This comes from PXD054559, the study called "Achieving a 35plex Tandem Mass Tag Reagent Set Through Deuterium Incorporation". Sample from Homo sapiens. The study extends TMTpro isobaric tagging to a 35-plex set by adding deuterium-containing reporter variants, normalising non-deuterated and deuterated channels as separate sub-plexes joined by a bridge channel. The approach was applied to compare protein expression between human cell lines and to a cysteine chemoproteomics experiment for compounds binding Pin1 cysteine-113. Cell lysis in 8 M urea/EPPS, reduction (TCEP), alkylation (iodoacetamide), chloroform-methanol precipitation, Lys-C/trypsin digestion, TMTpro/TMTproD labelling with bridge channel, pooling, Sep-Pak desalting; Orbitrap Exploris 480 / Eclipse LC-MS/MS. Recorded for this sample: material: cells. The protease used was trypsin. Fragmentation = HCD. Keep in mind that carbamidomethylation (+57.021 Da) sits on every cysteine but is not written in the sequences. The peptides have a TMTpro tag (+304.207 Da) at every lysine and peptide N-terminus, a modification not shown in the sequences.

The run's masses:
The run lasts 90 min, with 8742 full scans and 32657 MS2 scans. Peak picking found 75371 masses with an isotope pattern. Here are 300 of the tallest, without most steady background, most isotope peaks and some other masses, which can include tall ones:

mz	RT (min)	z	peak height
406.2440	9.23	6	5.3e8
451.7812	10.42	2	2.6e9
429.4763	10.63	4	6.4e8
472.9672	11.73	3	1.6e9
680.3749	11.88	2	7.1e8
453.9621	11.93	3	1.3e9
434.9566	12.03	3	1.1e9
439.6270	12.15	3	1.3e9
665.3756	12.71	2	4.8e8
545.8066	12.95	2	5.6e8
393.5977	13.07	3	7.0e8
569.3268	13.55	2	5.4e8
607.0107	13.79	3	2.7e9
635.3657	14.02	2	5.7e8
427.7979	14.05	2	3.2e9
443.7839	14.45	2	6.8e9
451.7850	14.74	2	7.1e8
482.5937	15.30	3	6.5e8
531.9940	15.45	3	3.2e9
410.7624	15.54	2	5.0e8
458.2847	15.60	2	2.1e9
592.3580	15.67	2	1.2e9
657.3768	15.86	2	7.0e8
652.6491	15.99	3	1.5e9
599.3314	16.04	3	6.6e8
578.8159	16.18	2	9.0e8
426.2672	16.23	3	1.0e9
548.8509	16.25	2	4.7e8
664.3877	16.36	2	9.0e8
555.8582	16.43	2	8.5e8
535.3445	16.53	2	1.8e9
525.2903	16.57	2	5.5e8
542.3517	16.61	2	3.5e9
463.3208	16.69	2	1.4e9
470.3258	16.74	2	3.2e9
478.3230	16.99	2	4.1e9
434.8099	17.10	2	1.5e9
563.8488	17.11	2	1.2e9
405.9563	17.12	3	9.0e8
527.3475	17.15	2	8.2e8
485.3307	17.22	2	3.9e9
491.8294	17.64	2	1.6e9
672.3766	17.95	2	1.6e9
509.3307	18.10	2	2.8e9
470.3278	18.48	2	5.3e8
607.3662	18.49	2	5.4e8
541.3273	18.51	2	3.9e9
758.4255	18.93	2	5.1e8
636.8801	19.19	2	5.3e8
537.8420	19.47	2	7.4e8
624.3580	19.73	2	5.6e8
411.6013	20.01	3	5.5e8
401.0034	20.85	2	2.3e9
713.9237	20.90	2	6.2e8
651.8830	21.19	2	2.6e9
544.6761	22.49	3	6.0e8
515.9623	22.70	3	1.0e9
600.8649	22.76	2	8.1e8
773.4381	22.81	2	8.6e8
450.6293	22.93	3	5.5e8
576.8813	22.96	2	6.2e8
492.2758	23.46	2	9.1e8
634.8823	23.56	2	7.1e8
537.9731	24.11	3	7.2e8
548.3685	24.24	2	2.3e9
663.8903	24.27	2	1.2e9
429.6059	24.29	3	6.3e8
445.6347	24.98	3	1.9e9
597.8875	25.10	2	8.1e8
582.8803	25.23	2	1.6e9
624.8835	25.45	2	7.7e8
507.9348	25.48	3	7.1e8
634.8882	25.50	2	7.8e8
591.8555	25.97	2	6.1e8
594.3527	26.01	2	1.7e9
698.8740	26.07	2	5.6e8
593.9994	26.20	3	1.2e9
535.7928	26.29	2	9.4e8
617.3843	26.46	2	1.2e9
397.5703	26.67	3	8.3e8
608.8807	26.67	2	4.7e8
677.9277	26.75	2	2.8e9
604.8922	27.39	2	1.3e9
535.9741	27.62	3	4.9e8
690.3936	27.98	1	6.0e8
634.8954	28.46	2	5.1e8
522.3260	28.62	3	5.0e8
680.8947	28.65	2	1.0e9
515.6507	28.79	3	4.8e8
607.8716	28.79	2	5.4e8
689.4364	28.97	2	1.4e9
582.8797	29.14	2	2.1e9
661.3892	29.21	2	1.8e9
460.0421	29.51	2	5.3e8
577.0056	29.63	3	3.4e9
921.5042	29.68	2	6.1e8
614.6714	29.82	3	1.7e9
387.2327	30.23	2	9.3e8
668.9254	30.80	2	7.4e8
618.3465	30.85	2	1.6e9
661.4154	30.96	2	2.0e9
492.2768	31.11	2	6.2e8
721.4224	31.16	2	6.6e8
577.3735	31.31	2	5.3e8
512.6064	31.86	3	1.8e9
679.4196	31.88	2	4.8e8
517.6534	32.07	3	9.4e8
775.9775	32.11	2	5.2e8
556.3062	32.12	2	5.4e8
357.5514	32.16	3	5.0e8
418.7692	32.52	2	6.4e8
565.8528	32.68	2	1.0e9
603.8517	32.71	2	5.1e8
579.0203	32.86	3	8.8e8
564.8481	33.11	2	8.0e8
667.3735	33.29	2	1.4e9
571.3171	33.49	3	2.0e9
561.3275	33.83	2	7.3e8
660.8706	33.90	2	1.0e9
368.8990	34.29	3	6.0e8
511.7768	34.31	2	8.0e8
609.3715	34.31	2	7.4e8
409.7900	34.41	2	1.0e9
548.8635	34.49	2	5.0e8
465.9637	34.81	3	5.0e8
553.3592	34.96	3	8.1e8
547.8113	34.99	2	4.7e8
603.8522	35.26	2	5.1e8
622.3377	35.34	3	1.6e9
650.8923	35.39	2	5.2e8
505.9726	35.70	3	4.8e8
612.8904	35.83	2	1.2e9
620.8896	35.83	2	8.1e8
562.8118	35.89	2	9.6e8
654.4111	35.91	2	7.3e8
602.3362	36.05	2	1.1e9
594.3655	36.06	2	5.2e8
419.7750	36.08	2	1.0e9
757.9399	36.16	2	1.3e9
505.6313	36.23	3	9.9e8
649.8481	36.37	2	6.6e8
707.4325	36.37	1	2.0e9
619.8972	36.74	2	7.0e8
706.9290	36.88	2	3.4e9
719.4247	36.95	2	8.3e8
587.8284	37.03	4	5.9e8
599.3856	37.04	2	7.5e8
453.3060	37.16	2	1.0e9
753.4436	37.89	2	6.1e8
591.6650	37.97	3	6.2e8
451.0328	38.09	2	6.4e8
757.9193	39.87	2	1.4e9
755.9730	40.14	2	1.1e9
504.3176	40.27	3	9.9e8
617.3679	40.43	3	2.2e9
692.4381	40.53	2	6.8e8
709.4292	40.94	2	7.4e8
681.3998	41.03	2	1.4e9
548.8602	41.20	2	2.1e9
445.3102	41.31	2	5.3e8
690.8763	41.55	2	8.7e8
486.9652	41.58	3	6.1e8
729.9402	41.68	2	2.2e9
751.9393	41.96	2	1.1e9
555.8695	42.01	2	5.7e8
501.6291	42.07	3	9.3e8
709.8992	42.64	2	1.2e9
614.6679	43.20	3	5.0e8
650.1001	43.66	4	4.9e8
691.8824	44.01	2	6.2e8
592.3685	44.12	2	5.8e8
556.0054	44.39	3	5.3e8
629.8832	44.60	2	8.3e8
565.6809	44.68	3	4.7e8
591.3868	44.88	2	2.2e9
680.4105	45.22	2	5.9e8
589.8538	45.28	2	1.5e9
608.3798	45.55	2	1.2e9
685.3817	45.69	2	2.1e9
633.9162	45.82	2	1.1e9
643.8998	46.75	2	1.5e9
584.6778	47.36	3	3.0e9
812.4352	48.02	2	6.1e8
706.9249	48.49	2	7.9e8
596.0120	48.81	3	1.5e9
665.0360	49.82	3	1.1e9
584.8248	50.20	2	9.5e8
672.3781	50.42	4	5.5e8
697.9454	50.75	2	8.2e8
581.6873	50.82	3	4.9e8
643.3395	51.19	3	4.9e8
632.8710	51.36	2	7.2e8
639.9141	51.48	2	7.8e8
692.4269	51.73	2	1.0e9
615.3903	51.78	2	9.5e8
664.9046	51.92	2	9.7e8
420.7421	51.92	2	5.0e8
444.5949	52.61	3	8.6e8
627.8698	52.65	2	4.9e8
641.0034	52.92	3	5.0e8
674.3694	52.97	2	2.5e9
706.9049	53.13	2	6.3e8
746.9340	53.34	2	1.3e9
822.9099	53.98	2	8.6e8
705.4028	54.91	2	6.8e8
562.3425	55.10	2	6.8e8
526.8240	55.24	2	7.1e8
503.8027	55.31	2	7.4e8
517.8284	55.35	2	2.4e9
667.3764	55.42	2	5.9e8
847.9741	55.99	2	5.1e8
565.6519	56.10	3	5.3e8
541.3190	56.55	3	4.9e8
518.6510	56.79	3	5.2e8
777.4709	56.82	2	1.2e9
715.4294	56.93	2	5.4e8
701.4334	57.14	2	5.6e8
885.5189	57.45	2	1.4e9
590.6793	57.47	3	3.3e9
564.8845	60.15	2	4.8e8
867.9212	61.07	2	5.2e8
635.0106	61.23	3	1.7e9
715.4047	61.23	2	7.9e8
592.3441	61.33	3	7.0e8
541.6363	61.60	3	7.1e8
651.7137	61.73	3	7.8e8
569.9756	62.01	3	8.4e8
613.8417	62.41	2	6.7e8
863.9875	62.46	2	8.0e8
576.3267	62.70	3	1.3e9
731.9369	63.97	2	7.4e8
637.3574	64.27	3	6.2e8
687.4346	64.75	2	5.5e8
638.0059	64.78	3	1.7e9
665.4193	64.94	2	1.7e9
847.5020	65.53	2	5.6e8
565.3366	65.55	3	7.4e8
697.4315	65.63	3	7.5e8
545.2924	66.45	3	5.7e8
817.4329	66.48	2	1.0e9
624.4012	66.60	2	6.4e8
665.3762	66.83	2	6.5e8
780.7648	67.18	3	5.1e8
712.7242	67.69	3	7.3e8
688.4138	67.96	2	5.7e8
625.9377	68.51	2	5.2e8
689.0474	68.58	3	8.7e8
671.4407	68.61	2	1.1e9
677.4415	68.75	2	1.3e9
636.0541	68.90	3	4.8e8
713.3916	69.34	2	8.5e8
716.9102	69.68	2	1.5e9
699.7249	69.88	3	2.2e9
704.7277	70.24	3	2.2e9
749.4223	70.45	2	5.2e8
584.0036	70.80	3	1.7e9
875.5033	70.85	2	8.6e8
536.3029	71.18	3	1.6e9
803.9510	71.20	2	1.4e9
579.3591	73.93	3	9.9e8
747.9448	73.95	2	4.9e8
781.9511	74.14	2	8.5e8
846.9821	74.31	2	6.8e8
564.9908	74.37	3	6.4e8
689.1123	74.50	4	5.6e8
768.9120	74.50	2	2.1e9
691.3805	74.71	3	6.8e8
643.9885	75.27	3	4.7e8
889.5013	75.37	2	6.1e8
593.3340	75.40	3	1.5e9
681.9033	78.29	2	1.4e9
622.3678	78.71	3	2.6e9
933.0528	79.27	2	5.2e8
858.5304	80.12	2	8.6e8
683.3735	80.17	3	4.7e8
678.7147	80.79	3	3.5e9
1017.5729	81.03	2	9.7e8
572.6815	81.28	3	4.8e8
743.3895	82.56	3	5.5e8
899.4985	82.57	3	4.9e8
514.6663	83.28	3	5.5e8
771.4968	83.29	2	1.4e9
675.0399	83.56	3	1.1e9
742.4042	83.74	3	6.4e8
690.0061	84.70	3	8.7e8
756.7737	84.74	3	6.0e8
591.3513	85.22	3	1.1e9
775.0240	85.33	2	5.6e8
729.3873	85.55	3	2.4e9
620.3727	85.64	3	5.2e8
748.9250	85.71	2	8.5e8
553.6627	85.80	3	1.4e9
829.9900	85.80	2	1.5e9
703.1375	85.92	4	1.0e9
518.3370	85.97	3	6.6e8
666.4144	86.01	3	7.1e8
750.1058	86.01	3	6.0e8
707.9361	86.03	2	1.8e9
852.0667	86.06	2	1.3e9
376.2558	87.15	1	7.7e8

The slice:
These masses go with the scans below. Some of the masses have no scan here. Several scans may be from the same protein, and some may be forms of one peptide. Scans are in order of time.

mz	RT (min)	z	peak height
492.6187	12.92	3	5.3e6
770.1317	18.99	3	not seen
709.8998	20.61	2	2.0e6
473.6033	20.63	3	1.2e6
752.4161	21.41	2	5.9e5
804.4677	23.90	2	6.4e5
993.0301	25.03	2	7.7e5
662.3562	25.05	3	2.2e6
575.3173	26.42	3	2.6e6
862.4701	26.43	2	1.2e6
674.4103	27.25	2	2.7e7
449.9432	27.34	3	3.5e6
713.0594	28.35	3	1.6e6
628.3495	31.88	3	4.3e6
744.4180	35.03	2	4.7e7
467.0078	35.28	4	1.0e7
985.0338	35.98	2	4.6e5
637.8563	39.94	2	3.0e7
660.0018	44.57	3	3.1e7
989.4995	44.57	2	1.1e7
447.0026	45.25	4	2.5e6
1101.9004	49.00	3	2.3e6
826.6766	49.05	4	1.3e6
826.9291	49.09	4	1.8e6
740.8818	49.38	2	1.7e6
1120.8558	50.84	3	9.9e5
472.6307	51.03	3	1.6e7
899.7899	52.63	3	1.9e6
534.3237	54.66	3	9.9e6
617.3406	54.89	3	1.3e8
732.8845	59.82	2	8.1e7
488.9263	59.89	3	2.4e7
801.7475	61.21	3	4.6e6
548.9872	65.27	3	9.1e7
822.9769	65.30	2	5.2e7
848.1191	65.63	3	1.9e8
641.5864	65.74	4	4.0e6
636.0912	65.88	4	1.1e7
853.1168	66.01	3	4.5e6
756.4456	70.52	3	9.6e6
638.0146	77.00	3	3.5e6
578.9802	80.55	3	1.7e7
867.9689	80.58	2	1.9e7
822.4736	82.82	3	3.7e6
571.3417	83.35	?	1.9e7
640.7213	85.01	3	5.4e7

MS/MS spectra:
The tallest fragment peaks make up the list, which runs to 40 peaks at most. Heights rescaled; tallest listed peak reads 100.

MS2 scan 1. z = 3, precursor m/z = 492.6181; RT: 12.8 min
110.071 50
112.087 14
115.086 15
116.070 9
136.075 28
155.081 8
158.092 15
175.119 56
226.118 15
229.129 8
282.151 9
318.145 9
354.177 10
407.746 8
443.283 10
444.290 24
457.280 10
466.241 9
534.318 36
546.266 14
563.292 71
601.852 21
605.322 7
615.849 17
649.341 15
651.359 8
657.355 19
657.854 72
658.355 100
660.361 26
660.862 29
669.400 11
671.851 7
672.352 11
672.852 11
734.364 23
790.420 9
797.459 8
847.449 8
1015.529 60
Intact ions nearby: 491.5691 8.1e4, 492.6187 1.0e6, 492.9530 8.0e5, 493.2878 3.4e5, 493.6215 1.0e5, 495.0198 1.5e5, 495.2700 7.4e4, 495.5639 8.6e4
Peptide call: RPGGPQYGIAR [0.90]
Assigned peaks: imm R-NH3 112.09 | imm Y 136.08 | y1-NH3+ 158.09 | y1+ 175.12 | y2-NH3+ 229.13 | b9++ 615.85 | b10++ 651.36 | y10+ 1015.53

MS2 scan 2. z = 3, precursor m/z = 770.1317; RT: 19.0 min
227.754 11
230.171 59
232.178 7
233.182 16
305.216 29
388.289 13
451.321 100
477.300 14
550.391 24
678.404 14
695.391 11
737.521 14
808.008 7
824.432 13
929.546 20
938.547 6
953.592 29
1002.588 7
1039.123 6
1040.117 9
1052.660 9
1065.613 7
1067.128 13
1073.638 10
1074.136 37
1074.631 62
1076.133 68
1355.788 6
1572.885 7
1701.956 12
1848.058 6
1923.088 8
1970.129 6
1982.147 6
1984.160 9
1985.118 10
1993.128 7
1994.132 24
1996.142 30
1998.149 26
Peptide call: KTDVKEEDK [0.99]
Assigned peaks: intact tag 305.22 | y1+ 451.32 | b3++ 477.30 | y6++ 678.40 | y3+ 695.39 | b1+ 737.52 | y4+ 824.43 | b8++ 929.55 | b3+ 953.59 | b4+ 1052.66

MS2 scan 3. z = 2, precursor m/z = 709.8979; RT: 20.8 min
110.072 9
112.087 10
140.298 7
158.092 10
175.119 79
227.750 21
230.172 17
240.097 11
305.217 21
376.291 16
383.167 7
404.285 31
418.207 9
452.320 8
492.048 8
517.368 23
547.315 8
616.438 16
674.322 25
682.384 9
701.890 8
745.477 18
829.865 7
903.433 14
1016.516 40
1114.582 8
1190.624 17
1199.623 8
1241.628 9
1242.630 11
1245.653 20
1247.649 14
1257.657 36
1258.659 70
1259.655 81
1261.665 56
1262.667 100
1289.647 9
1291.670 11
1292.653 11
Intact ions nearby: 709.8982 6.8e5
Peptide call: VLVEQQQDR [0.99]
Assigned peaks: imm R-NH3 112.09 | y1-NH3+ 158.09 | y1+ 175.12 | intact tag 305.22 | a1+ 376.29 | b1+ 404.29 | y3+ 418.21 | b2+ 517.37 | b3+ 616.44 | y5+ 674.32 | b4+ 745.48

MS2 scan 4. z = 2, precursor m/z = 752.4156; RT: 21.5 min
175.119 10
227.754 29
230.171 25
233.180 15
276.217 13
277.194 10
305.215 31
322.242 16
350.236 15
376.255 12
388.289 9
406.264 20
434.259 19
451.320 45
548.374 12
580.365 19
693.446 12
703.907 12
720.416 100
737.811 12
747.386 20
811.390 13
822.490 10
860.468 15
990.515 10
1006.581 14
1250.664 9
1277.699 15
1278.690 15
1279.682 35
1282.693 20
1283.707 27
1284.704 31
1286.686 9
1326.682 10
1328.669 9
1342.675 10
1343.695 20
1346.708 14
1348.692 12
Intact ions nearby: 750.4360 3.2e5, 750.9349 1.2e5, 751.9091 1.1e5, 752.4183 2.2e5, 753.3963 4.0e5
Peptide call: EM[+15.9949]TEIEK [0.99]
Assigned peaks: intact tag 305.22 | a1+ 406.26 | b1+ 434.26 | y1+ 451.32 | y2+ 580.37 | y3+ 693.45 | parent-CH4SO++ 720.42 | b4-CH4SO+ 747.39 | b4+ 811.39 | y4+ 822.49 | b5-CH4SO+ 860.47 | y6-CH4SO+ 1006.58

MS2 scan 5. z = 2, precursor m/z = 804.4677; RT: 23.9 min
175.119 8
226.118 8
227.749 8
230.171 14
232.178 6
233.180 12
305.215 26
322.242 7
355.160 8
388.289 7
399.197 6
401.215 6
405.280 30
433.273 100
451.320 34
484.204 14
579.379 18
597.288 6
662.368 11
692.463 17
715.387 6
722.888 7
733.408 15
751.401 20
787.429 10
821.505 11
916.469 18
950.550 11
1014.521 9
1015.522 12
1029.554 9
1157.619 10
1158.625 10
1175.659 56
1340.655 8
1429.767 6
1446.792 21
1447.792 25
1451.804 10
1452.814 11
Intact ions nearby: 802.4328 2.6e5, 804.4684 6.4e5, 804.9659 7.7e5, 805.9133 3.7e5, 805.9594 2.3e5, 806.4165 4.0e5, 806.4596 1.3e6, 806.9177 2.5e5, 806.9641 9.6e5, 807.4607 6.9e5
Peptide call: QPQEELQK [0.99]
Assigned peaks: internal PQ 226.12 | intact tag 305.22 | internal PQE 355.16 | a1+ 405.28 | b1+ 433.27 | y1+ 451.32 | internal PQEE 484.20 | y2+ 579.38 | internal PQEEL 597.29 | y3+ 692.46 | b4+ 787.43 | y4+ 821.51 | b5+ 916.47 | y5+ 950.55 | b6+ 1029.55 | b7+ 1157.62 | y7-NH3+ 1158.63 | y7+ 1175.66

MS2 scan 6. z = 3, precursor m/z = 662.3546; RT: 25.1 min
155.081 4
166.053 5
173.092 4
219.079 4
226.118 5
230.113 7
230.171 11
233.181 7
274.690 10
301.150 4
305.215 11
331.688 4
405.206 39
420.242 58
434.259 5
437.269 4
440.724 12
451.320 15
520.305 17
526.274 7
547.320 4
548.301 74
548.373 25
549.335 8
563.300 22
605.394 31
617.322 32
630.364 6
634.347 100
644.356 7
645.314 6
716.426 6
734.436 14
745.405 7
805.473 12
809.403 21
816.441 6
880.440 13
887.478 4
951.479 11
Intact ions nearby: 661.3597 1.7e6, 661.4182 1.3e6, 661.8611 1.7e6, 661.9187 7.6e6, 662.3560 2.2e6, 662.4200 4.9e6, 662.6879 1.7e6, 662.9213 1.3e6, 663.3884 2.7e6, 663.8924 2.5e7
Peptide call: EEVM[+15.9949]AATQAEGPK [0.99]
Assigned peaks: y2++ 274.69 | internal ATQ 301.15 | intact tag 305.22 | b1+ 434.26 | y1+ 451.32 | y2+ 548.37 | b2+ 563.30 | y3+ 605.39 | b3-H2O+ 644.36 | y4-H2O+ 716.43 | y4+ 734.44 | b4-CH4SO+ 745.41 | y5+ 805.47 | b4+ 809.40 | b5-CH4SO+ 816.44 | b5+ 880.44 | b6-CH4SO+ 887.48 | b6+ 951.48

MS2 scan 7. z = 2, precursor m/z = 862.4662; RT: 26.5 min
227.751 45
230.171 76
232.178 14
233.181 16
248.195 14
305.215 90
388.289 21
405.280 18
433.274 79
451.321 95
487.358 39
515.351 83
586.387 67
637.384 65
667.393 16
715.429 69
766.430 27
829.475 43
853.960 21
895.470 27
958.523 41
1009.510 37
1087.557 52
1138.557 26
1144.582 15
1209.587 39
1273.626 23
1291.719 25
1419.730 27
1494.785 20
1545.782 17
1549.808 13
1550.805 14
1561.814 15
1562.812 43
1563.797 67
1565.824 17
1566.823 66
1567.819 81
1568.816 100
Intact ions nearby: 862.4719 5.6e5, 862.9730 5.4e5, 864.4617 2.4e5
Peptide call: PLAENEEGEK [0.90]
Assigned peaks: intact tag 305.22 | y1+ 451.32 | a2+ 487.36 | b2+ 515.35 | b3+ 586.39 | y3+ 637.38 | b4+ 715.43 | y4+ 766.43 | b5+ 829.48 | parent-NH3++ 853.96 | y5+ 895.47 | b6+ 958.52 | y6+ 1009.51 | b7+ 1087.56 | y7+ 1138.56 | b8+ 1144.58 | y8+ 1209.59 | b9+ 1273.63

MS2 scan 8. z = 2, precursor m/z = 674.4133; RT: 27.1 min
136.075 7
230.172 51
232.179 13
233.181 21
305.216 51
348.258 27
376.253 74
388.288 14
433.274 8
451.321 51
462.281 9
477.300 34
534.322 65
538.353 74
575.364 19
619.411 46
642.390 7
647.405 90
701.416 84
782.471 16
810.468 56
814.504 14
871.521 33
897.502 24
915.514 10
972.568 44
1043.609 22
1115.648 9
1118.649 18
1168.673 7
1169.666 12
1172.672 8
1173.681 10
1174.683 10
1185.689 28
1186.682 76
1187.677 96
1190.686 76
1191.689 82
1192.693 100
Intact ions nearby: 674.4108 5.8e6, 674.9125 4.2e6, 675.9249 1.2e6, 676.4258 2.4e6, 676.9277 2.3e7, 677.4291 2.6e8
Peptide call: ATGIYSK [0.99]
Assigned peaks: imm Y 136.08 | intact tag 305.22 | a1+ 348.26 | b1+ 376.25 | y1+ 451.32 | b2+ 477.30 | b3+ 534.32 | y2+ 538.35 | a4+ 619.41 | b4+ 647.41 | y3+ 701.42 | a5+ 782.47 | b5+ 810.47 | y4+ 814.50 | y5+ 871.52 | b6+ 897.50 | y6+ 972.57

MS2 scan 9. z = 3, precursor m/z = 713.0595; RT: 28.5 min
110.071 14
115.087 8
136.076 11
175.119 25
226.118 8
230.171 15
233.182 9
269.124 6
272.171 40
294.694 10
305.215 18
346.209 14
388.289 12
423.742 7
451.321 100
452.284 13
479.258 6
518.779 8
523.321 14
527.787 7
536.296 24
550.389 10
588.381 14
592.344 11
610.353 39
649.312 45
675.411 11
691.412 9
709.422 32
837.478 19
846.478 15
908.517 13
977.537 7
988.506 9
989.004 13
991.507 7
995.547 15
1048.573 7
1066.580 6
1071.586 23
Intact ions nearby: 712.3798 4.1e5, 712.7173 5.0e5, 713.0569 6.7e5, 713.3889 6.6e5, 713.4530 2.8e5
Peptide call: FASVQASAPQGNSHK [0.99]
Assigned peaks: imm H 110.07 | internal PQ 226.12 | y2++ 294.69 | intact tag 305.22 | y5++ 423.74 | y1+ 451.32 | b1+ 452.28 | y6-NH3++ 479.26 | b2+ 523.32 | y7-NH3++ 527.79 | y7++ 536.30 | y2+ 588.38 | b3-H2O+ 592.34 | b3+ 610.35 | y3+ 675.41 | b4-H2O+ 691.41 | b4+ 709.42 | b5+ 837.48 | y5+ 846.48 | b6+ 908.52 | b7-H2O+ 977.54 | b7+ 995.55 | b8-H2O+ 1048.57 | b8+ 1066.58 | y7+ 1071.59

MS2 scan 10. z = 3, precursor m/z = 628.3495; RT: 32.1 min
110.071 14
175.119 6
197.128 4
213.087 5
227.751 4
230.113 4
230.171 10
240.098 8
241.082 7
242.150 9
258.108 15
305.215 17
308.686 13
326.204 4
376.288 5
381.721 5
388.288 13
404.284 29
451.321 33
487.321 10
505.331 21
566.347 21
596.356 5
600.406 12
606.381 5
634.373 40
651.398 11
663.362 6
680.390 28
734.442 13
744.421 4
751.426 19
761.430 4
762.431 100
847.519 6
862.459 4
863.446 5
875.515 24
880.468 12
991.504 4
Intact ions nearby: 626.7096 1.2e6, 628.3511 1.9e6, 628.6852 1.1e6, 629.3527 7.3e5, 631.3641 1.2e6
Peptide call: VTEQIQEANDK [0.99]
Assigned peaks: internal EQ-CO 230.11 | internal EQ-H2O 240.10 | internal QI 242.15 | internal EQ 258.11 | intact tag 305.22 | a1+ 376.29 | b1+ 404.28 | y1+ 451.32 | b2-H2O+ 487.32 | b2+ 505.33 | y2+ 566.35 | a3+ 606.38 | b3+ 634.37 | y3-NH3+ 663.36 | y3+ 680.39 | a4+ 734.44 | b4-H2O+ 744.42 | y4+ 751.43 | b4+ 762.43 | a5+ 847.52 | y5-H2O+ 862.46 | y5-NH3+ 863.45 | b5+ 875.52 | y5+ 880.47 | y6-NH3+ 991.50

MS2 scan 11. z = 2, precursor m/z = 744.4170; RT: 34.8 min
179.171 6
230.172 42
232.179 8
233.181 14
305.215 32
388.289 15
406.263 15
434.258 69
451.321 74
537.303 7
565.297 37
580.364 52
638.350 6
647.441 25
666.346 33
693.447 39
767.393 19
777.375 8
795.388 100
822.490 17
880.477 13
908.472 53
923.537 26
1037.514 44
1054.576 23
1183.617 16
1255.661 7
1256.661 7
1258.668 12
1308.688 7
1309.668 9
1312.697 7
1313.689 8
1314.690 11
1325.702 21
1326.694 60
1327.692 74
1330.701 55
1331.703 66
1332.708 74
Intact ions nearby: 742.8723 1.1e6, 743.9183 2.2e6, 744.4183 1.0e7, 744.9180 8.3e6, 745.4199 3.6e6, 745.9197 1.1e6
Compared with scan 4, this peptide measures about 16.00 Da lighter. The peaks in common include that scan's b1+, y1+, y2+, y3+ and y4+. Moved by the same mass: that scan's b4+ to 795.39.
Peptide call: EMTEIEK [0.99]
Assigned peaks: intact tag 305.22 | a1+ 406.26 | b1+ 434.26 | y1+ 451.32 | a2+ 537.30 | b2+ 565.30 | y2+ 580.36 | a3+ 638.35 | b3+ 666.35 | y3+ 693.45 | a4+ 767.39 | b4-H2O+ 777.38 | b4+ 795.39 | y4+ 822.49 | a5+ 880.48 | b5+ 908.47 | y5+ 923.54 | b6+ 1037.51 | y6+ 1054.58

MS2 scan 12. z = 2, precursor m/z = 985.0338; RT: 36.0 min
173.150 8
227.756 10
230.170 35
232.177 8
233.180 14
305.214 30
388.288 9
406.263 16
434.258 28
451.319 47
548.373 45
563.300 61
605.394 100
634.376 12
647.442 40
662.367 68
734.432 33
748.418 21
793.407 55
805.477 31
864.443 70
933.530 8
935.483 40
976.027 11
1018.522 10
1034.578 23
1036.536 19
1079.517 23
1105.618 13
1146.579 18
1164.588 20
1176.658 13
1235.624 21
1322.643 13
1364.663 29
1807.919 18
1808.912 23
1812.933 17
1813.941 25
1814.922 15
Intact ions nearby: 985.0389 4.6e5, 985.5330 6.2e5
Relative to scan 6, this peptide measures about 15.99 Da lighter. Shared peaks include that scan's b1+, b2+, y1+, y2+, y3+, y4+ and y5+. Moved by the same mass: scan 6's b4+ to 793.41, b5+ to 864.44, b6+ to 935.48.
Peptide call: EEVMAATQAEGPK [0.99]
Assigned peaks: intact tag 305.21 | a1+ 406.26 | b1+ 434.26 | y1+ 451.32 | y2+ 548.37 | b2+ 563.30 | y3+ 605.39 | a3+ 634.38 | b3+ 662.37 | y4+ 734.43 | b4+ 793.41 | y5+ 805.48 | b5+ 864.44 | y6+ 933.53 | b6+ 935.48 | parent-H2O++ 976.03 | b7-H2O+ 1018.52 | y7+ 1034.58 | b7+ 1036.54 | y8+ 1105.62 | b8-H2O+ 1146.58 | b8+ 1164.59 | y9+ 1176.66 | b9+ 1235.62 | b10+ 1364.66

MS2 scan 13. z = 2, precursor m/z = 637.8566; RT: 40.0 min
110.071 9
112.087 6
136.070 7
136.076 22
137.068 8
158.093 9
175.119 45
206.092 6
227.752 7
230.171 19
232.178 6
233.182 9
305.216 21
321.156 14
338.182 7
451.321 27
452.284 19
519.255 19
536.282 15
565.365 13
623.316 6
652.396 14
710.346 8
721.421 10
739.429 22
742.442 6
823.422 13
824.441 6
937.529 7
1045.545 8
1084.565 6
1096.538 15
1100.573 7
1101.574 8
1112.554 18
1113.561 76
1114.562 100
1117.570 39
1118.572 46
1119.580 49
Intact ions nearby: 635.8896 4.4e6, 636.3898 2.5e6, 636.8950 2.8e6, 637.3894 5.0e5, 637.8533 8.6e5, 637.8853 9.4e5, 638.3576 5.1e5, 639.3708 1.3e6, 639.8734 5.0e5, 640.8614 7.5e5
Peptide call: FLSSPTYR [0.99]
Assigned peaks: imm R-NH3 112.09 | imm Y 136.08 | y1-NH3+ 158.09 | y1+ 175.12 | intact tag 305.22 | y2-NH3+ 321.16 | y2+ 338.18 | b1+ 452.28 | y4-NH3+ 519.26 | y4+ 536.28 | b2+ 565.37 | y5+ 623.32 | b3+ 652.40 | y6+ 710.35 | b4-H2O+ 721.42 | b4+ 739.43 | y7+ 823.42 | b6+ 937.53

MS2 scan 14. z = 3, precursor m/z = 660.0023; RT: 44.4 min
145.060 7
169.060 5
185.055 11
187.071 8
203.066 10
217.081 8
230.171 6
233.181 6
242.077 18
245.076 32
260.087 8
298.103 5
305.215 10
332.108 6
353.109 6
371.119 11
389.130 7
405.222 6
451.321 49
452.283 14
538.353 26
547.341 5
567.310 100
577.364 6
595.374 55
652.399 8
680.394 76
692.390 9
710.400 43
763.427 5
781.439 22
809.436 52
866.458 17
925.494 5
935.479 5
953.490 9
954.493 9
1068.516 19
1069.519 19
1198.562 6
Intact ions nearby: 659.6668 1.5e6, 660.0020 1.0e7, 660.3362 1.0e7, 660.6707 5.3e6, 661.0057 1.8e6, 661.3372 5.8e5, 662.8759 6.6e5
Peptide call: FDIEGSDEADGSK [0.99]
Assigned peaks: internal GS 145.06 | internal EG-H2O 169.06 | internal SD-H2O 185.06 | internal EG 187.07 | internal SD 203.07 | internal DE-CO 217.08 | internal GSD-H2O 242.08 | internal DE 245.08 | internal GSD 260.09 | intact tag 305.22 | internal SDE 332.11 | internal EGSD 389.13 | y1+ 451.32 | b1+ 452.28 | y2+ 538.35 | b2+ 567.31 | y3-H2O+ 577.36 | y3+ 595.37 | a3+ 652.40 | b3+ 680.39 | y4-H2O+ 692.39 | y4+ 710.40 | y5-H2O+ 763.43 | y5+ 781.44 | b4+ 809.44 | b5+ 866.46 | a6+ 925.49 | b6-H2O+ 935.48 | b6+ 953.49 | b6+ iso1 954.49 | b7+ 1068.52 | b7+ iso1 1069.52

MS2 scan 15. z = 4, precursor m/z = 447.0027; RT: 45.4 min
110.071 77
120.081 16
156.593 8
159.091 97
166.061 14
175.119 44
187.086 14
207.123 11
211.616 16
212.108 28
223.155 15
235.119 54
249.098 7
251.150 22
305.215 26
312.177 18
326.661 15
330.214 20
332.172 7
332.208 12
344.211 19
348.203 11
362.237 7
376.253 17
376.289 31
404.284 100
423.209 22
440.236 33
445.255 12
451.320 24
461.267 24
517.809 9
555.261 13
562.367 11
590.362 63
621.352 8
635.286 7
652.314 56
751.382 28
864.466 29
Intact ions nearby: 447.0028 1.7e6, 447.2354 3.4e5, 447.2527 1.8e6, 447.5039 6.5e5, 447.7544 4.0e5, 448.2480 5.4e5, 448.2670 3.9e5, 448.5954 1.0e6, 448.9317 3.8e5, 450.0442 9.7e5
Peptide call: VWPPHLVPDQHR [0.99]
Assigned peaks: imm H 110.07 | y2++ 156.59 | imm W 159.09 | y1+ 175.12 | internal PH-CO 207.12 | y3-NH3++ 212.11 | internal HL-CO 223.16 | internal PH 235.12 | internal HL 251.15 | intact tag 305.22 | y2+ 312.18 | y5++ 326.66 | internal PPH 332.17 | internal PHL 348.20 | a1+ 376.29 | b1+ 404.28 | y3-NH3+ 423.21 | y3+ 440.24 | internal PPHL 445.26 | b5++ 461.27 | b6++ 517.81 | y4+ 555.26 | a2+ 562.37 | b2+ 590.36 | y5-NH3+ 635.29 | y5+ 652.31 | y6+ 751.38 | y7+ 864.47

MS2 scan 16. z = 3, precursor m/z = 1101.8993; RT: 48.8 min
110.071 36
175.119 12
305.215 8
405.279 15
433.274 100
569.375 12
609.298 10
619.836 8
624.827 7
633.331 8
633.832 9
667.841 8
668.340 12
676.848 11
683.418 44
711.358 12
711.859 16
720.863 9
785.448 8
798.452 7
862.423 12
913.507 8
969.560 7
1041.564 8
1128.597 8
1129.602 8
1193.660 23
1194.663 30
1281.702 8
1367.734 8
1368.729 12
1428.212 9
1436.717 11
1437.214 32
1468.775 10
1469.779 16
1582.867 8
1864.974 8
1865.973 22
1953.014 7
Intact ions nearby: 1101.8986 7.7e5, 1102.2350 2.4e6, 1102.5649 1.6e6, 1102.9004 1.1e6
Peptide call: QPPGTQQSHSSPGEITSSPQGLDNPALLR [0.99]
Assigned peaks: imm H 110.07 | y1+ 175.12 | intact tag 305.22 | a1+ 405.28 | b1+ 433.27 | y5+ 569.38 | internal PPGTQQ 609.30 | b9++ 633.33 | b9++ iso1 633.83 | b10-H2O++ 667.84 | b10-NH3++ 668.34 | b10++ 676.85 | y6+ 683.42 | b11-H2O++ 711.36 | b11-H2O++ iso1 711.86 | b5+ 785.45 | y7+ 798.45 | b6+ 913.51 | b7+ 1041.56 | b8+ 1128.60 | b8+ iso1 1129.60 | y11+ 1193.66 | y11+ iso1 1194.66 | y13+ 1367.73 | y13+ iso1 1368.73 | y14+ 1468.78 | y14+ iso1 1469.78 | y18+ 1864.97

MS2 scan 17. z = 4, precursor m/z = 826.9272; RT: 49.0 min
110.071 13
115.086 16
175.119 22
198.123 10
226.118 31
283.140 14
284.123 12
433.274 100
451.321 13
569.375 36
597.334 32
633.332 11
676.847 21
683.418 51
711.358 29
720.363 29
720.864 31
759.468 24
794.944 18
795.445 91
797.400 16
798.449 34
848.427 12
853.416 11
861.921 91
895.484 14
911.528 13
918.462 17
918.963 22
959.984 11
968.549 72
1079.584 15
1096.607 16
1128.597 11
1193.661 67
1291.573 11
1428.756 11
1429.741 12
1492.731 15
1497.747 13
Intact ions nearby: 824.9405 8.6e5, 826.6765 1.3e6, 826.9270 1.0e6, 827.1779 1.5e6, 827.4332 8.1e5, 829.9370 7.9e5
Peptide call: QPPGTQQSHSSPGEITSSPQGLDNPALLR with an M+1 precursor [0.99]
Assigned peaks: imm H 110.07 | y1+ 175.12 | internal PQ-CO 198.12 | internal PQ 226.12 | internal PQG 283.14 | internal PGE 284.12 | b1+ 433.27 | y5+ 569.38 | y11++ 597.33 | b9++ 633.33 | b10++ 676.85 | y6+ 683.42 | b11-H2O++ 711.36 | b11++ 720.36 | b11++ iso1 720.86 | b13++ 797.40 | y7+ 798.45 | b14-NH3++ 853.42 | b14++ 861.92 | y8+ 911.53 | b15++ 918.46 | b15++ iso1 918.96 | b16-H2O++ 959.98 | y9+ 968.55 | y10-NH3+ 1079.58 | y10+ 1096.61 | b8+ 1128.60 | y11+ 1193.66

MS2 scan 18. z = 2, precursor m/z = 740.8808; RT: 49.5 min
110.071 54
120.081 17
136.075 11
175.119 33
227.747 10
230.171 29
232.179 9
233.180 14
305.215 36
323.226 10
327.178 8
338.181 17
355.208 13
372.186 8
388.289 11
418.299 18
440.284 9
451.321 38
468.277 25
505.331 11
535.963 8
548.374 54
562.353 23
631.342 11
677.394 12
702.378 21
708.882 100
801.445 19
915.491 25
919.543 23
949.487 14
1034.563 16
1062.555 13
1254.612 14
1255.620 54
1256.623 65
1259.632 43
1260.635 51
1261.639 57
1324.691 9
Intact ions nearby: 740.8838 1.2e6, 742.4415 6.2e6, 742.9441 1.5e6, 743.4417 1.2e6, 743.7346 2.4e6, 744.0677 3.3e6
Peptide call: YYAVNFPM[+15.9949]R [0.99]
Assigned peaks: imm F 120.08 | imm Y 136.08 | y1+ 175.12 | intact tag 305.22 | y3-CH4SO+ 355.21 | a1+ 440.28 | b1+ 468.28 | b2+ 631.34 | b3+ 702.38 | parent-CH4SO++ 708.88 | b4+ 801.45 | b5+ 915.49 | y8-CH4SO+ 949.49 | a6+ 1034.56 | b6+ 1062.56

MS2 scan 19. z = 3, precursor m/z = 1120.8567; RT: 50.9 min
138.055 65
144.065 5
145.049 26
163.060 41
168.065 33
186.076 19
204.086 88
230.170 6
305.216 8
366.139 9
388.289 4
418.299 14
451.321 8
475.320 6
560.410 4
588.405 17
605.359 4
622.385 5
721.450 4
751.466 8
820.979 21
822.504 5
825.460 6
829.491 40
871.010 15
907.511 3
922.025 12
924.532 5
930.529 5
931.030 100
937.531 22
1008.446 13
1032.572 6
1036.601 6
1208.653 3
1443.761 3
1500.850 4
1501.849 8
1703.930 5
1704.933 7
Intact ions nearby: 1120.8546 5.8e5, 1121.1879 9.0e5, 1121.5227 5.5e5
Peptide call: LGIYADVGN[+1702.5813]K [0.90]
Assigned peaks: HexNAc fragment 138.06 | HexNAc fragment 144.07 | HexNAc-2H2O 168.07 | HexNAc-H2O 186.08 | HexNAc 204.09 | intact tag 305.22 | HexHexNAc 366.14 | b1+ 418.30 | y1+ 451.32 | b2+ 475.32 | a3+ 560.41 | b3+ 588.41 | y3-NH3+ 605.36 | y3+ 622.39 | y4+ 721.45 | b4+ 751.47 | b5+ 822.50 | Y0++ 829.49 | y6+ 907.51 | Y1++ 931.03 | b6+ 937.53 | Y2++ 1032.57 | b7+ 1036.60

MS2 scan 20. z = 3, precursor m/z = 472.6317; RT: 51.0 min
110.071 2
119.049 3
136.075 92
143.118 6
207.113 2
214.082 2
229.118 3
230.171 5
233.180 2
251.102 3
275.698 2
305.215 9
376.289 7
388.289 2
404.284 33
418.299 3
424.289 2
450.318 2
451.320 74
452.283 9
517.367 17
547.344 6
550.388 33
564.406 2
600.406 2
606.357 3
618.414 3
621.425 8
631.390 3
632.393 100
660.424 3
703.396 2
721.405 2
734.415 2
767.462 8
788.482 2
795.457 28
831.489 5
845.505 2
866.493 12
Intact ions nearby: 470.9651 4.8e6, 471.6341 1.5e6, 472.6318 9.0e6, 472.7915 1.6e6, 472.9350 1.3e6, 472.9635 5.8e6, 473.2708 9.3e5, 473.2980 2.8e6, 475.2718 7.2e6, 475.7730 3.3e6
Peptide call: VIDYAVK [0.99]
Assigned peaks: imm Y 136.08 | internal ID 229.12 | y2++ 275.70 | intact tag 305.22 | a1+ 376.29 | b1+ 404.28 | y1+ 451.32 | b2+ 517.37 | y2+ 550.39 | y3+ 621.43 | b3+ 632.39 | y4-NH3+ 767.46 | b4+ 795.46 | b5+ 866.49

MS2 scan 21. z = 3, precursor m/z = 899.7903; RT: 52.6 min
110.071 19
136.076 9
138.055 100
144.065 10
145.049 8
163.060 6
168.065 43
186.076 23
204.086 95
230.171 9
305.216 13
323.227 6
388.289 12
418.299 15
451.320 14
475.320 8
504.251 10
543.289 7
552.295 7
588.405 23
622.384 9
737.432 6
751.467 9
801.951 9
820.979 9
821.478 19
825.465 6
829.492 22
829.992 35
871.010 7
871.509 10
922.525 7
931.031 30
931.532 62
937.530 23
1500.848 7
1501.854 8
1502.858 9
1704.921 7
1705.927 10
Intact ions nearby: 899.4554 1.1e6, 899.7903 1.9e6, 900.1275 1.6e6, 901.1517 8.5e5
Peptide call: LGIYADVGNK with an N-glycan of about 1038 Da, composition not settled, taking the precursor as the M+1 isotope peak [0.90]
Assigned peaks: imm Y 136.08 | HexNAc fragment 138.06 | HexNAc fragment 144.07 | HexNAc-2H2O 168.07 | HexNAc-H2O 186.08 | HexNAc 204.09 | intact tag 305.22 | b1+ 418.30 | y1+ 451.32 | b2+ 475.32 | b3+ 588.41 | y3+ 622.38 | b4+ 751.47 | Y0++ 829.49 | Y0++ iso1 829.99 | Y1++ 931.03 | Y1++ iso1 931.53 | b6+ 937.53

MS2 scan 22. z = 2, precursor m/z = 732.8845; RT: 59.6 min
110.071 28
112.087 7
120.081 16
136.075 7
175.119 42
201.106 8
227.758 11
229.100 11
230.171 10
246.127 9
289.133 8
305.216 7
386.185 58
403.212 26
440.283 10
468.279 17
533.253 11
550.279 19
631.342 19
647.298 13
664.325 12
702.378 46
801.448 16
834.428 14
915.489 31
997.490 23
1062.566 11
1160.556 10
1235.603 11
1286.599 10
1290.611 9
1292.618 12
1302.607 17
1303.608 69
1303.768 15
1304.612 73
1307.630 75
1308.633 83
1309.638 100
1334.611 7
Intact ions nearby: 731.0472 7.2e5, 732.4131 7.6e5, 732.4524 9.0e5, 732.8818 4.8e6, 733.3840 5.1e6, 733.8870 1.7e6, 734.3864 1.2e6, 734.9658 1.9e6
Against scan 18, this peptide measures about 15.99 Da lighter. Recurring here: that scan's b1+, b2+, b3+, b4+, b5+, b6+ and y1+.
Peptide call: YYAVNFPMR [0.99]
Assigned peaks: imm R-NH3 112.09 | imm F 120.08 | imm Y 136.08 | y1+ 175.12 | internal PM-CO 201.11 | internal PM 229.10 | y2-NH3+ 289.13 | intact tag 305.22 | y3-NH3+ 386.19 | y3+ 403.21 | a1+ 440.28 | b1+ 468.28 | y4-NH3+ 533.25 | y4+ 550.28 | b2+ 631.34 | y5-NH3+ 647.30 | y5+ 664.33 | b3+ 702.38 | b4+ 801.45 | y7+ 834.43 | b5+ 915.49 | y8+ 997.49 | b6+ 1062.57

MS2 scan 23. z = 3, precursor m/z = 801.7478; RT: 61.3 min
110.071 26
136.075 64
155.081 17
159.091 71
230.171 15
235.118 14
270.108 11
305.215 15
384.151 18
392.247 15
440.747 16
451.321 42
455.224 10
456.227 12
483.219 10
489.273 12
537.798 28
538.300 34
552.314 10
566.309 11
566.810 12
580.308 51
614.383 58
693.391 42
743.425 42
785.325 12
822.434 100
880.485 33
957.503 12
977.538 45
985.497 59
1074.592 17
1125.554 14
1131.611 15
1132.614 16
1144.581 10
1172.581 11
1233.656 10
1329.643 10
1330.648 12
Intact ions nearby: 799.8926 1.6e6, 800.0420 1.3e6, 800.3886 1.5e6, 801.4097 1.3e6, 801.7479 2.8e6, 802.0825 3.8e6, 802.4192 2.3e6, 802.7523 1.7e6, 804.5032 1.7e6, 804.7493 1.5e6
Peptide call: SGMIEYWTGPPHEYK [0.99]
Assigned peaks: imm H 110.07 | imm Y 136.08 | internal GP 155.08 | imm W 159.09 | internal PH 235.12 | intact tag 305.22 | b1+ 392.25 | y4++ 440.75 | y1+ 451.32 | y5++ 489.27 | y6++ 537.80 | y6++ iso1 538.30 | a3+ 552.31 | y7++ 566.31 | y7++ iso1 566.81 | b3+ 580.31 | y2+ 614.38 | b4+ 693.39 | y3+ 743.43 | b5+ 822.43 | y4+ 880.49 | a6+ 957.50 | y5+ 977.54 | b6+ 985.50 | y6+ 1074.59 | y7+ 1131.61 | y7+ iso1 1132.61 | b9+ 1329.64 | b9+ iso1 1330.65

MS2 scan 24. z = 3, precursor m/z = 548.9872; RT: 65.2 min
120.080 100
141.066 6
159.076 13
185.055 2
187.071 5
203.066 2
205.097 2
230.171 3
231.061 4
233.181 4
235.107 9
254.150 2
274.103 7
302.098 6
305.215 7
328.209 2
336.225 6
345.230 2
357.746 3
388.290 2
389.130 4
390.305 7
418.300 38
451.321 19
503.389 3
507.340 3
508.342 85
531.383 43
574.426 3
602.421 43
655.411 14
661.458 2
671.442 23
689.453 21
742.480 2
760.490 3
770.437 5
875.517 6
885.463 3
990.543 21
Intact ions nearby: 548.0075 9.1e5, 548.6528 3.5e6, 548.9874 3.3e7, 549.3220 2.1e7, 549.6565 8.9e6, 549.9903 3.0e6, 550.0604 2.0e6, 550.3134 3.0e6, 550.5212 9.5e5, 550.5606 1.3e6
Peptide call: LLASADDFGK [0.99]
Assigned peaks: imm F 120.08 | internal AS-H2O 141.07 | internal AS 159.08 | internal AD 187.07 | internal DD-CO 203.07 | internal FG 205.10 | internal DD 231.06 | internal SAD 274.10 | internal ADD 302.10 | intact tag 305.22 | y3++ 328.21 | internal SADD 389.13 | a1+ 390.31 | b1+ 418.30 | y1+ 451.32 | a2+ 503.39 | y2+ 508.34 | b2+ 531.38 | a3+ 574.43 | b3+ 602.42 | y3+ 655.41 | a4+ 661.46 | b4-H2O+ 671.44 | b4+ 689.45 | b5-H2O+ 742.48 | b5+ 760.49 | y4+ 770.44 | b6+ 875.52 | y5+ 885.46 | b7+ 990.54

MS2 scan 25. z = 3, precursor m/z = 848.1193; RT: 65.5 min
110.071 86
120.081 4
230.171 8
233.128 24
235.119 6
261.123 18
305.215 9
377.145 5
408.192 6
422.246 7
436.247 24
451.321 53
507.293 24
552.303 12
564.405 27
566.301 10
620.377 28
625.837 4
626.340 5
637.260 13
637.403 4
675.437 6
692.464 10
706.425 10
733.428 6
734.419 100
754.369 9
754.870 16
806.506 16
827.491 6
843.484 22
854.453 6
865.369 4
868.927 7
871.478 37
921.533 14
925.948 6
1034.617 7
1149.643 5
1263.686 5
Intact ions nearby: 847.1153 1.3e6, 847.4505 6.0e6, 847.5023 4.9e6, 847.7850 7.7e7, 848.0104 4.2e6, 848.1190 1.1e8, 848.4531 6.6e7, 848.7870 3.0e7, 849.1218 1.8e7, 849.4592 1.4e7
Peptide call: MALNHPYFNDLDNQIK with an M+1 precursor [0.90]
Assigned peaks: imm H 110.07 | imm F 120.08 | internal PY-CO 233.13 | internal HP 235.12 | internal PY 261.12 | intact tag 305.22 | internal FND 377.15 | internal PYF 408.19 | y1+ 451.32 | b2+ 507.29 | y2+ 564.41 | b7++ 566.30 | b3+ 620.38 | internal PYFND 637.26 | y3-NH3+ 675.44 | y3+ 692.46 | a4+ 706.43 | b4+ 734.42 | b10++ 754.37 | b10++ iso1 754.87 | y4+ 806.51 | a5+ 843.48 | b5-NH3+ 854.45 | b5+ 871.48 | y5+ 921.53 | y6+ 1034.62 | y7+ 1149.64 | y8+ 1263.69

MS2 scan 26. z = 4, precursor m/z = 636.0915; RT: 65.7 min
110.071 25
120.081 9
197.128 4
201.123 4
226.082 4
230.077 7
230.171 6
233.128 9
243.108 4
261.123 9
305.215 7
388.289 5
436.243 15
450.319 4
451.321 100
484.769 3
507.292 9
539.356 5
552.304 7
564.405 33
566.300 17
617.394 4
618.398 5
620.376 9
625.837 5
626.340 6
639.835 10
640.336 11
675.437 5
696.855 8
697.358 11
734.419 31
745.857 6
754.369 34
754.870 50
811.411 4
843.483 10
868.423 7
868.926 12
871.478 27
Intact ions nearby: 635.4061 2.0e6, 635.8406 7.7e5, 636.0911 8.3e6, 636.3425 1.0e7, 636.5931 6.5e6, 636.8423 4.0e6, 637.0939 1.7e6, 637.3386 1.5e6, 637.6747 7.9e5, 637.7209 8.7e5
Peptide call: MALNHPYFNDLDNQIK [0.99]
Assigned peaks: imm H 110.07 | imm F 120.08 | internal ND 230.08 | internal PY-CO 233.13 | internal NQ 243.11 | internal PY 261.12 | intact tag 305.22 | b5++ 436.24 | y1+ 451.32 | b6++ 484.77 | b2+ 507.29 | y2+ 564.41 | b7++ 566.30 | b3+ 620.38 | b8++ 639.84 | b8++ iso1 640.34 | y3-NH3+ 675.44 | b9++ 696.86 | b9++ iso1 697.36 | b4+ 734.42 | b10-NH3++ 745.86 | b10++ 754.37 | b10++ iso1 754.87 | a5+ 843.48 | b12++ 868.42 | b12++ iso1 868.93 | b5+ 871.48

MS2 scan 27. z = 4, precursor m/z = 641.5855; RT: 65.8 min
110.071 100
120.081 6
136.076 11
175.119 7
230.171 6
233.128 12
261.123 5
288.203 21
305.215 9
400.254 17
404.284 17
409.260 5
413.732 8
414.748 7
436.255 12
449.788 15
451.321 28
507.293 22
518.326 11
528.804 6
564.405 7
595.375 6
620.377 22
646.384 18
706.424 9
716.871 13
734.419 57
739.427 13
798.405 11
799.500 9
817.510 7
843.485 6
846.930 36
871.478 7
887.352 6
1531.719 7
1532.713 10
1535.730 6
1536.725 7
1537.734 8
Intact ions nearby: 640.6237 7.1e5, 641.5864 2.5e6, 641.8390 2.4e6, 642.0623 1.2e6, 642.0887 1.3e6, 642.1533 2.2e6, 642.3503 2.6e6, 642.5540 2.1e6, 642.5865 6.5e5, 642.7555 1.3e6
Compared with scan 26, the neutral mass is about 21.98 Da heavier. Shared peaks include that scan's b2+, b3+, b4+, b5+, y1+ and y2+.
Peptide call: MALNHPYFNDLDNQIK with a sodium ion in place of a proton (+21.982 Da); the site is not settled [0.90]
Assigned peaks: imm H 110.07 | imm F 120.08 | imm Y 136.08 | internal PY-CO 233.13 | internal PY 261.12 | intact tag 305.22 | b1+ 436.26 | y1+ 451.32 | b2+ 507.29 | y6++ 528.80 | y2+ 564.41 | b3+ 620.38 | a4+ 706.42 | y9++ 716.87 | b4+ 734.42 | y10++ 798.41 | a5+ 843.49 | y11++ 846.93 | b5+ 871.48

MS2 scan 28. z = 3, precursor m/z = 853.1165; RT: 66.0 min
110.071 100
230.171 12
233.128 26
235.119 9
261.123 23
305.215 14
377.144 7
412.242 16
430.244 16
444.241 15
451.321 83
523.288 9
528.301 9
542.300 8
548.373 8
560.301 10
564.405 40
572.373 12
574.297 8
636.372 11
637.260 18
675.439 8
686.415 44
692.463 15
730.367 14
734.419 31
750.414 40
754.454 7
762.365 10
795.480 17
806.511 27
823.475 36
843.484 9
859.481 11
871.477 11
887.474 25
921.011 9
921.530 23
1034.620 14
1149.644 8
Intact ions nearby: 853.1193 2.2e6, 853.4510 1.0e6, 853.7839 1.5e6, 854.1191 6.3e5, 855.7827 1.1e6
Compared with scan 26, this peptide measures about 15.99 Da heavier. Recurring here: scan 26's y1+ and y2+. Shifted by that mass, divided by the ion's charge: that scan's b2+ to 523.29, b3+ to 636.37, b4+ to 750.41, b5+ to 887.47, b5++ to 444.24.
Peptide call: M[+15.9949]ALNHPYFNDLDNQIK [0.99]
Assigned peaks: imm H 110.07 | internal PY-CO 233.13 | internal HP 235.12 | internal PY 261.12 | intact tag 305.22 | internal FND 377.14 | b5++ 444.24 | y1+ 451.32 | b2+ 523.29 | y2+ 564.41 | b3-CH4SO+ 572.37 | b7++ 574.30 | b3+ 636.37 | internal PYFND 637.26 | y3-NH3+ 675.44 | b4-CH4SO+ 686.42 | y3+ 692.46 | b4+ 750.41 | b10++ 762.37 | y4+ 806.51 | b5-CH4SO+ 823.48 | a5+ 859.48 | b5+ 887.47 | y5+ 921.53 | y6+ 1034.62 | y7+ 1149.64

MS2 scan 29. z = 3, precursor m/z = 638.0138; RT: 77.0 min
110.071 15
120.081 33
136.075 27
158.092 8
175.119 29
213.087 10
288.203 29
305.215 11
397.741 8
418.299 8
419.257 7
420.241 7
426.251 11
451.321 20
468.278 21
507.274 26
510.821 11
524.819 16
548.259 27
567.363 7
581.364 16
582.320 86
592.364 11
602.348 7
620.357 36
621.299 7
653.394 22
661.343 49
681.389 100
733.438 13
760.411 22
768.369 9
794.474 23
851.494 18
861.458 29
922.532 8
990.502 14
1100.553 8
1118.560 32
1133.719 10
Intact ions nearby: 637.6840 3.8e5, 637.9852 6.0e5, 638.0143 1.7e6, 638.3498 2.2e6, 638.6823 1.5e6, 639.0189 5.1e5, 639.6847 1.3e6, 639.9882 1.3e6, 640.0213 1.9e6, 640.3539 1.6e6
Peptide call: YNVLGAETVLNQMR [0.99]
Assigned peaks: imm Y 136.08 | y1-NH3+ 158.09 | y1+ 175.12 | intact tag 305.22 | b1+ 468.28 | y4+ 548.26 | b2+ 582.32 | a3+ 653.39 | y5+ 661.34 | b3+ 681.39 | y6+ 760.41 | b4+ 794.47 | b5+ 851.49 | y7+ 861.46 | b6+ 922.53 | y8+ 990.50 | y10-H2O+ 1100.55 | y10+ 1118.56

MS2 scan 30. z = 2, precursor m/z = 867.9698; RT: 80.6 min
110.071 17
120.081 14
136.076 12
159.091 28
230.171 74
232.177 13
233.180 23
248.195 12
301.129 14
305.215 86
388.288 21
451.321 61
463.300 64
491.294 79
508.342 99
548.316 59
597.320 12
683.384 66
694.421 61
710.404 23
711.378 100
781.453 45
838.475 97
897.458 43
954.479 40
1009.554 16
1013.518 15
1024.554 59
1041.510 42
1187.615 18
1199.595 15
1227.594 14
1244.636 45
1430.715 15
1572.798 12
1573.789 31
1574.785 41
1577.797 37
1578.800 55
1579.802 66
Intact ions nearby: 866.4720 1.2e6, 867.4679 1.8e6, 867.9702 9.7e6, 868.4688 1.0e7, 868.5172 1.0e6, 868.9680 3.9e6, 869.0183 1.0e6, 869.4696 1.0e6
Peptide call: WGYWGSWGK [0.99]
Assigned peaks: imm Y 136.08 | imm W 159.09 | intact tag 305.22 | y1+ 451.32 | a1+ 463.30 | b1+ 491.29 | y2+ 508.34 | b2+ 548.32 | a3+ 683.38 | y3+ 694.42 | b3+ 711.38 | y4+ 781.45 | y5+ 838.48 | b4+ 897.46 | b5+ 954.48 | a6+ 1013.52 | y6+ 1024.55 | b6+ 1041.51 | y7+ 1187.62 | a7+ 1199.60 | b7+ 1227.59 | y8+ 1244.64

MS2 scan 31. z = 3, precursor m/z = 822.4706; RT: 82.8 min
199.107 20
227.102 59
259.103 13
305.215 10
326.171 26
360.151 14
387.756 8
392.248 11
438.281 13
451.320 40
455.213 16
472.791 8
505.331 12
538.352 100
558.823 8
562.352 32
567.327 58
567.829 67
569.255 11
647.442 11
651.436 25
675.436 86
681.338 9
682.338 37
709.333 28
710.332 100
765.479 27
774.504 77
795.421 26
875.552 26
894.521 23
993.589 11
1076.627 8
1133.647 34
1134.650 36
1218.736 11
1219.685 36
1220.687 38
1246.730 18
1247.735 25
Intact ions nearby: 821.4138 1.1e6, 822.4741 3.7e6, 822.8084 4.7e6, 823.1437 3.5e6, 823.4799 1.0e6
Peptide call: SLGLVTSNGLPEVENLSK [0.90]
Assigned peaks: internal PE-CO 199.11 | internal PE 227.10 | internal SNG 259.10 | intact tag 305.22 | internal PEV 326.17 | internal TSNG 360.15 | b1+ 392.25 | y1+ 451.32 | internal PEVE 455.21 | b2+ 505.33 | y2+ 538.35 | b3+ 562.35 | internal PEVEN 569.26 | a4+ 647.44 | y3+ 651.44 | b4+ 675.44 | internal PEVENL 682.34 | y4+ 765.48 | b5+ 774.50 | b6+ 875.55 | y5+ 894.52 | y6+ 993.59 | b8+ 1076.63 | b9+ 1133.65 | b9+ iso1 1134.65 | a10+ 1218.74 | y8+ 1219.69 | y8+ iso1 1220.69 | b10+ 1246.73 | b10+ iso1 1247.74

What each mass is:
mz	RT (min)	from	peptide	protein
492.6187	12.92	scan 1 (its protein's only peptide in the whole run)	RPGGPQYGIAR	PTK2B (rests on one peptide)
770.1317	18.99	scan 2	KTDVKEEDK	HDAC2
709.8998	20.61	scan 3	VLVEQQQDR	DDI2
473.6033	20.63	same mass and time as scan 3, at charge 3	VLVEQQQDR	DDI2
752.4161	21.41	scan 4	EM[+15.9949]TEIEK	ABCB10
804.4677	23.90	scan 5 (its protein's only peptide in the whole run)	QPQEELQK	PPRC1 (rests on one peptide)
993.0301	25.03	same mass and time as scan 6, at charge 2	EEVM[+15.9949]AATQAEGPK	PPWD1
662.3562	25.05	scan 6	EEVM[+15.9949]AATQAEGPK	PPWD1
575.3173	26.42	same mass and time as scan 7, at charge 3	PLAENEEGEK	FAM114A2
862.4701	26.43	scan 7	PLAENEEGEK	FAM114A2
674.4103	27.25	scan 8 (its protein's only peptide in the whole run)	ATGIYSK	CPD (rests on one peptide)
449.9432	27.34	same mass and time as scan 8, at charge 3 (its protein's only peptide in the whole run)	ATGIYSK	CPD (rests on one peptide)
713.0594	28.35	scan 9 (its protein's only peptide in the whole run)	FASVQASAPQGNSHK	ZNF608 (rests on one peptide)
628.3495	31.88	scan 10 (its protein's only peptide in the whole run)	VTEQIQEANDK	CPAP (rests on one peptide)
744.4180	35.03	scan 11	EMTEIEK	ABCB10
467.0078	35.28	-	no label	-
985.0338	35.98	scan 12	EEVMAATQAEGPK	PPWD1
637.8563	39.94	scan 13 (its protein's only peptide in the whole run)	FLSSPTYR	RGS19 (rests on one peptide)
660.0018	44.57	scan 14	FDIEGSDEADGSK	RB1
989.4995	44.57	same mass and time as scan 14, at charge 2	FDIEGSDEADGSK	RB1
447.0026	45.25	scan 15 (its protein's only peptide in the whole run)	VWPPHLVPDQHR	SIK3 (rests on one peptide)
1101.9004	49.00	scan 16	QPPGTQQSHSSPGEITSSPQGLDNPALLR	DDI2
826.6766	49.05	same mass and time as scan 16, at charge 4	QPPGTQQSHSSPGEITSSPQGLDNPALLR	DDI2
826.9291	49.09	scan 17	QPPGTQQSHSSPGEITSSPQGLDNPALLR with an M+1 precursor	DDI2
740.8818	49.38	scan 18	YYAVNFPM[+15.9949]R	HDAC2
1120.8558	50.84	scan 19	LGIYADVGN[+1702.5813]K	GLA
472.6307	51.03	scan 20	VIDYAVK	ETFB
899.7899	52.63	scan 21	LGIYADVGNK carrying about 1038 Da of N-glycan of unsettled composition, taking the precursor as the M+1 isotope peak	GLA
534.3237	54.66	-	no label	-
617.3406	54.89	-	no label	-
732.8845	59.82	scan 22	YYAVNFPMR	HDAC2
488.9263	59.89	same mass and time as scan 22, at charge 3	YYAVNFPMR	HDAC2
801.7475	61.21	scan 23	SGMIEYWTGPPHEYK	PPWD1
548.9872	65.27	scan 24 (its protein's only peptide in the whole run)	LLASADDFGK	EML2 (rests on one peptide)
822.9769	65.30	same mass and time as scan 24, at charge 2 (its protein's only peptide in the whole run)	LLASADDFGK	EML2 (rests on one peptide)
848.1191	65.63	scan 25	MALNHPYFNDLDNQIK with an M+1 precursor	CDK1
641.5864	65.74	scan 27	MALNHPYFNDLDNQIK and a sodium ion in place of a proton (+21.982 Da), position not fixed by the fragments	CDK1
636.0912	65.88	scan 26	MALNHPYFNDLDNQIK	CDK1
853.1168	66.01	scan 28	M[+15.9949]ALNHPYFNDLDNQIK	CDK1
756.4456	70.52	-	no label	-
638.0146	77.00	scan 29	YNVLGAETVLNQMR	HNRNPUL2
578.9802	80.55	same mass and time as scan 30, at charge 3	WGYWGSWGK	FAM114A2
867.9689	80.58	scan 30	WGYWGSWGK	FAM114A2
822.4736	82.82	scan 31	SLGLVTSNGLPEVENLSK	RB1
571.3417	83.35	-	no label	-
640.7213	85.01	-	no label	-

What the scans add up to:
- Scans 2, 18 and 22: 2 peptides of Histone deacetylase 2 (HDAC2, Q92769). These scans cover residues 222-230 and 458-466 of its 488 residues.
- Scans 3, 16 and 17: 2 peptides of Protein DDI1 homolog 2 (DDI2, Q5TDH0). These scans cover residues 111-139 and 174-182 of its 399 residues.
- Scans 6, 12 and 23: 2 peptides of Peptidylprolyl isomerase domain and WD repeat-containing protein 1 (PPWD1, Q96BP3). These scans cover residues 244-258 and 476-488 of its 646 residues.
- Scans 7 and 30: 2 peptides of Protein FAM114A2 (FAM114A2, Q9NRY5). These scans cover residues 82-90 and 347-356 of its 505 residues.
- Scans 14 and 31: 2 peptides of Retinoblastoma-associated protein (RB1, P06400). These scans cover residues 302-319 and 877-889 of its 928 residues.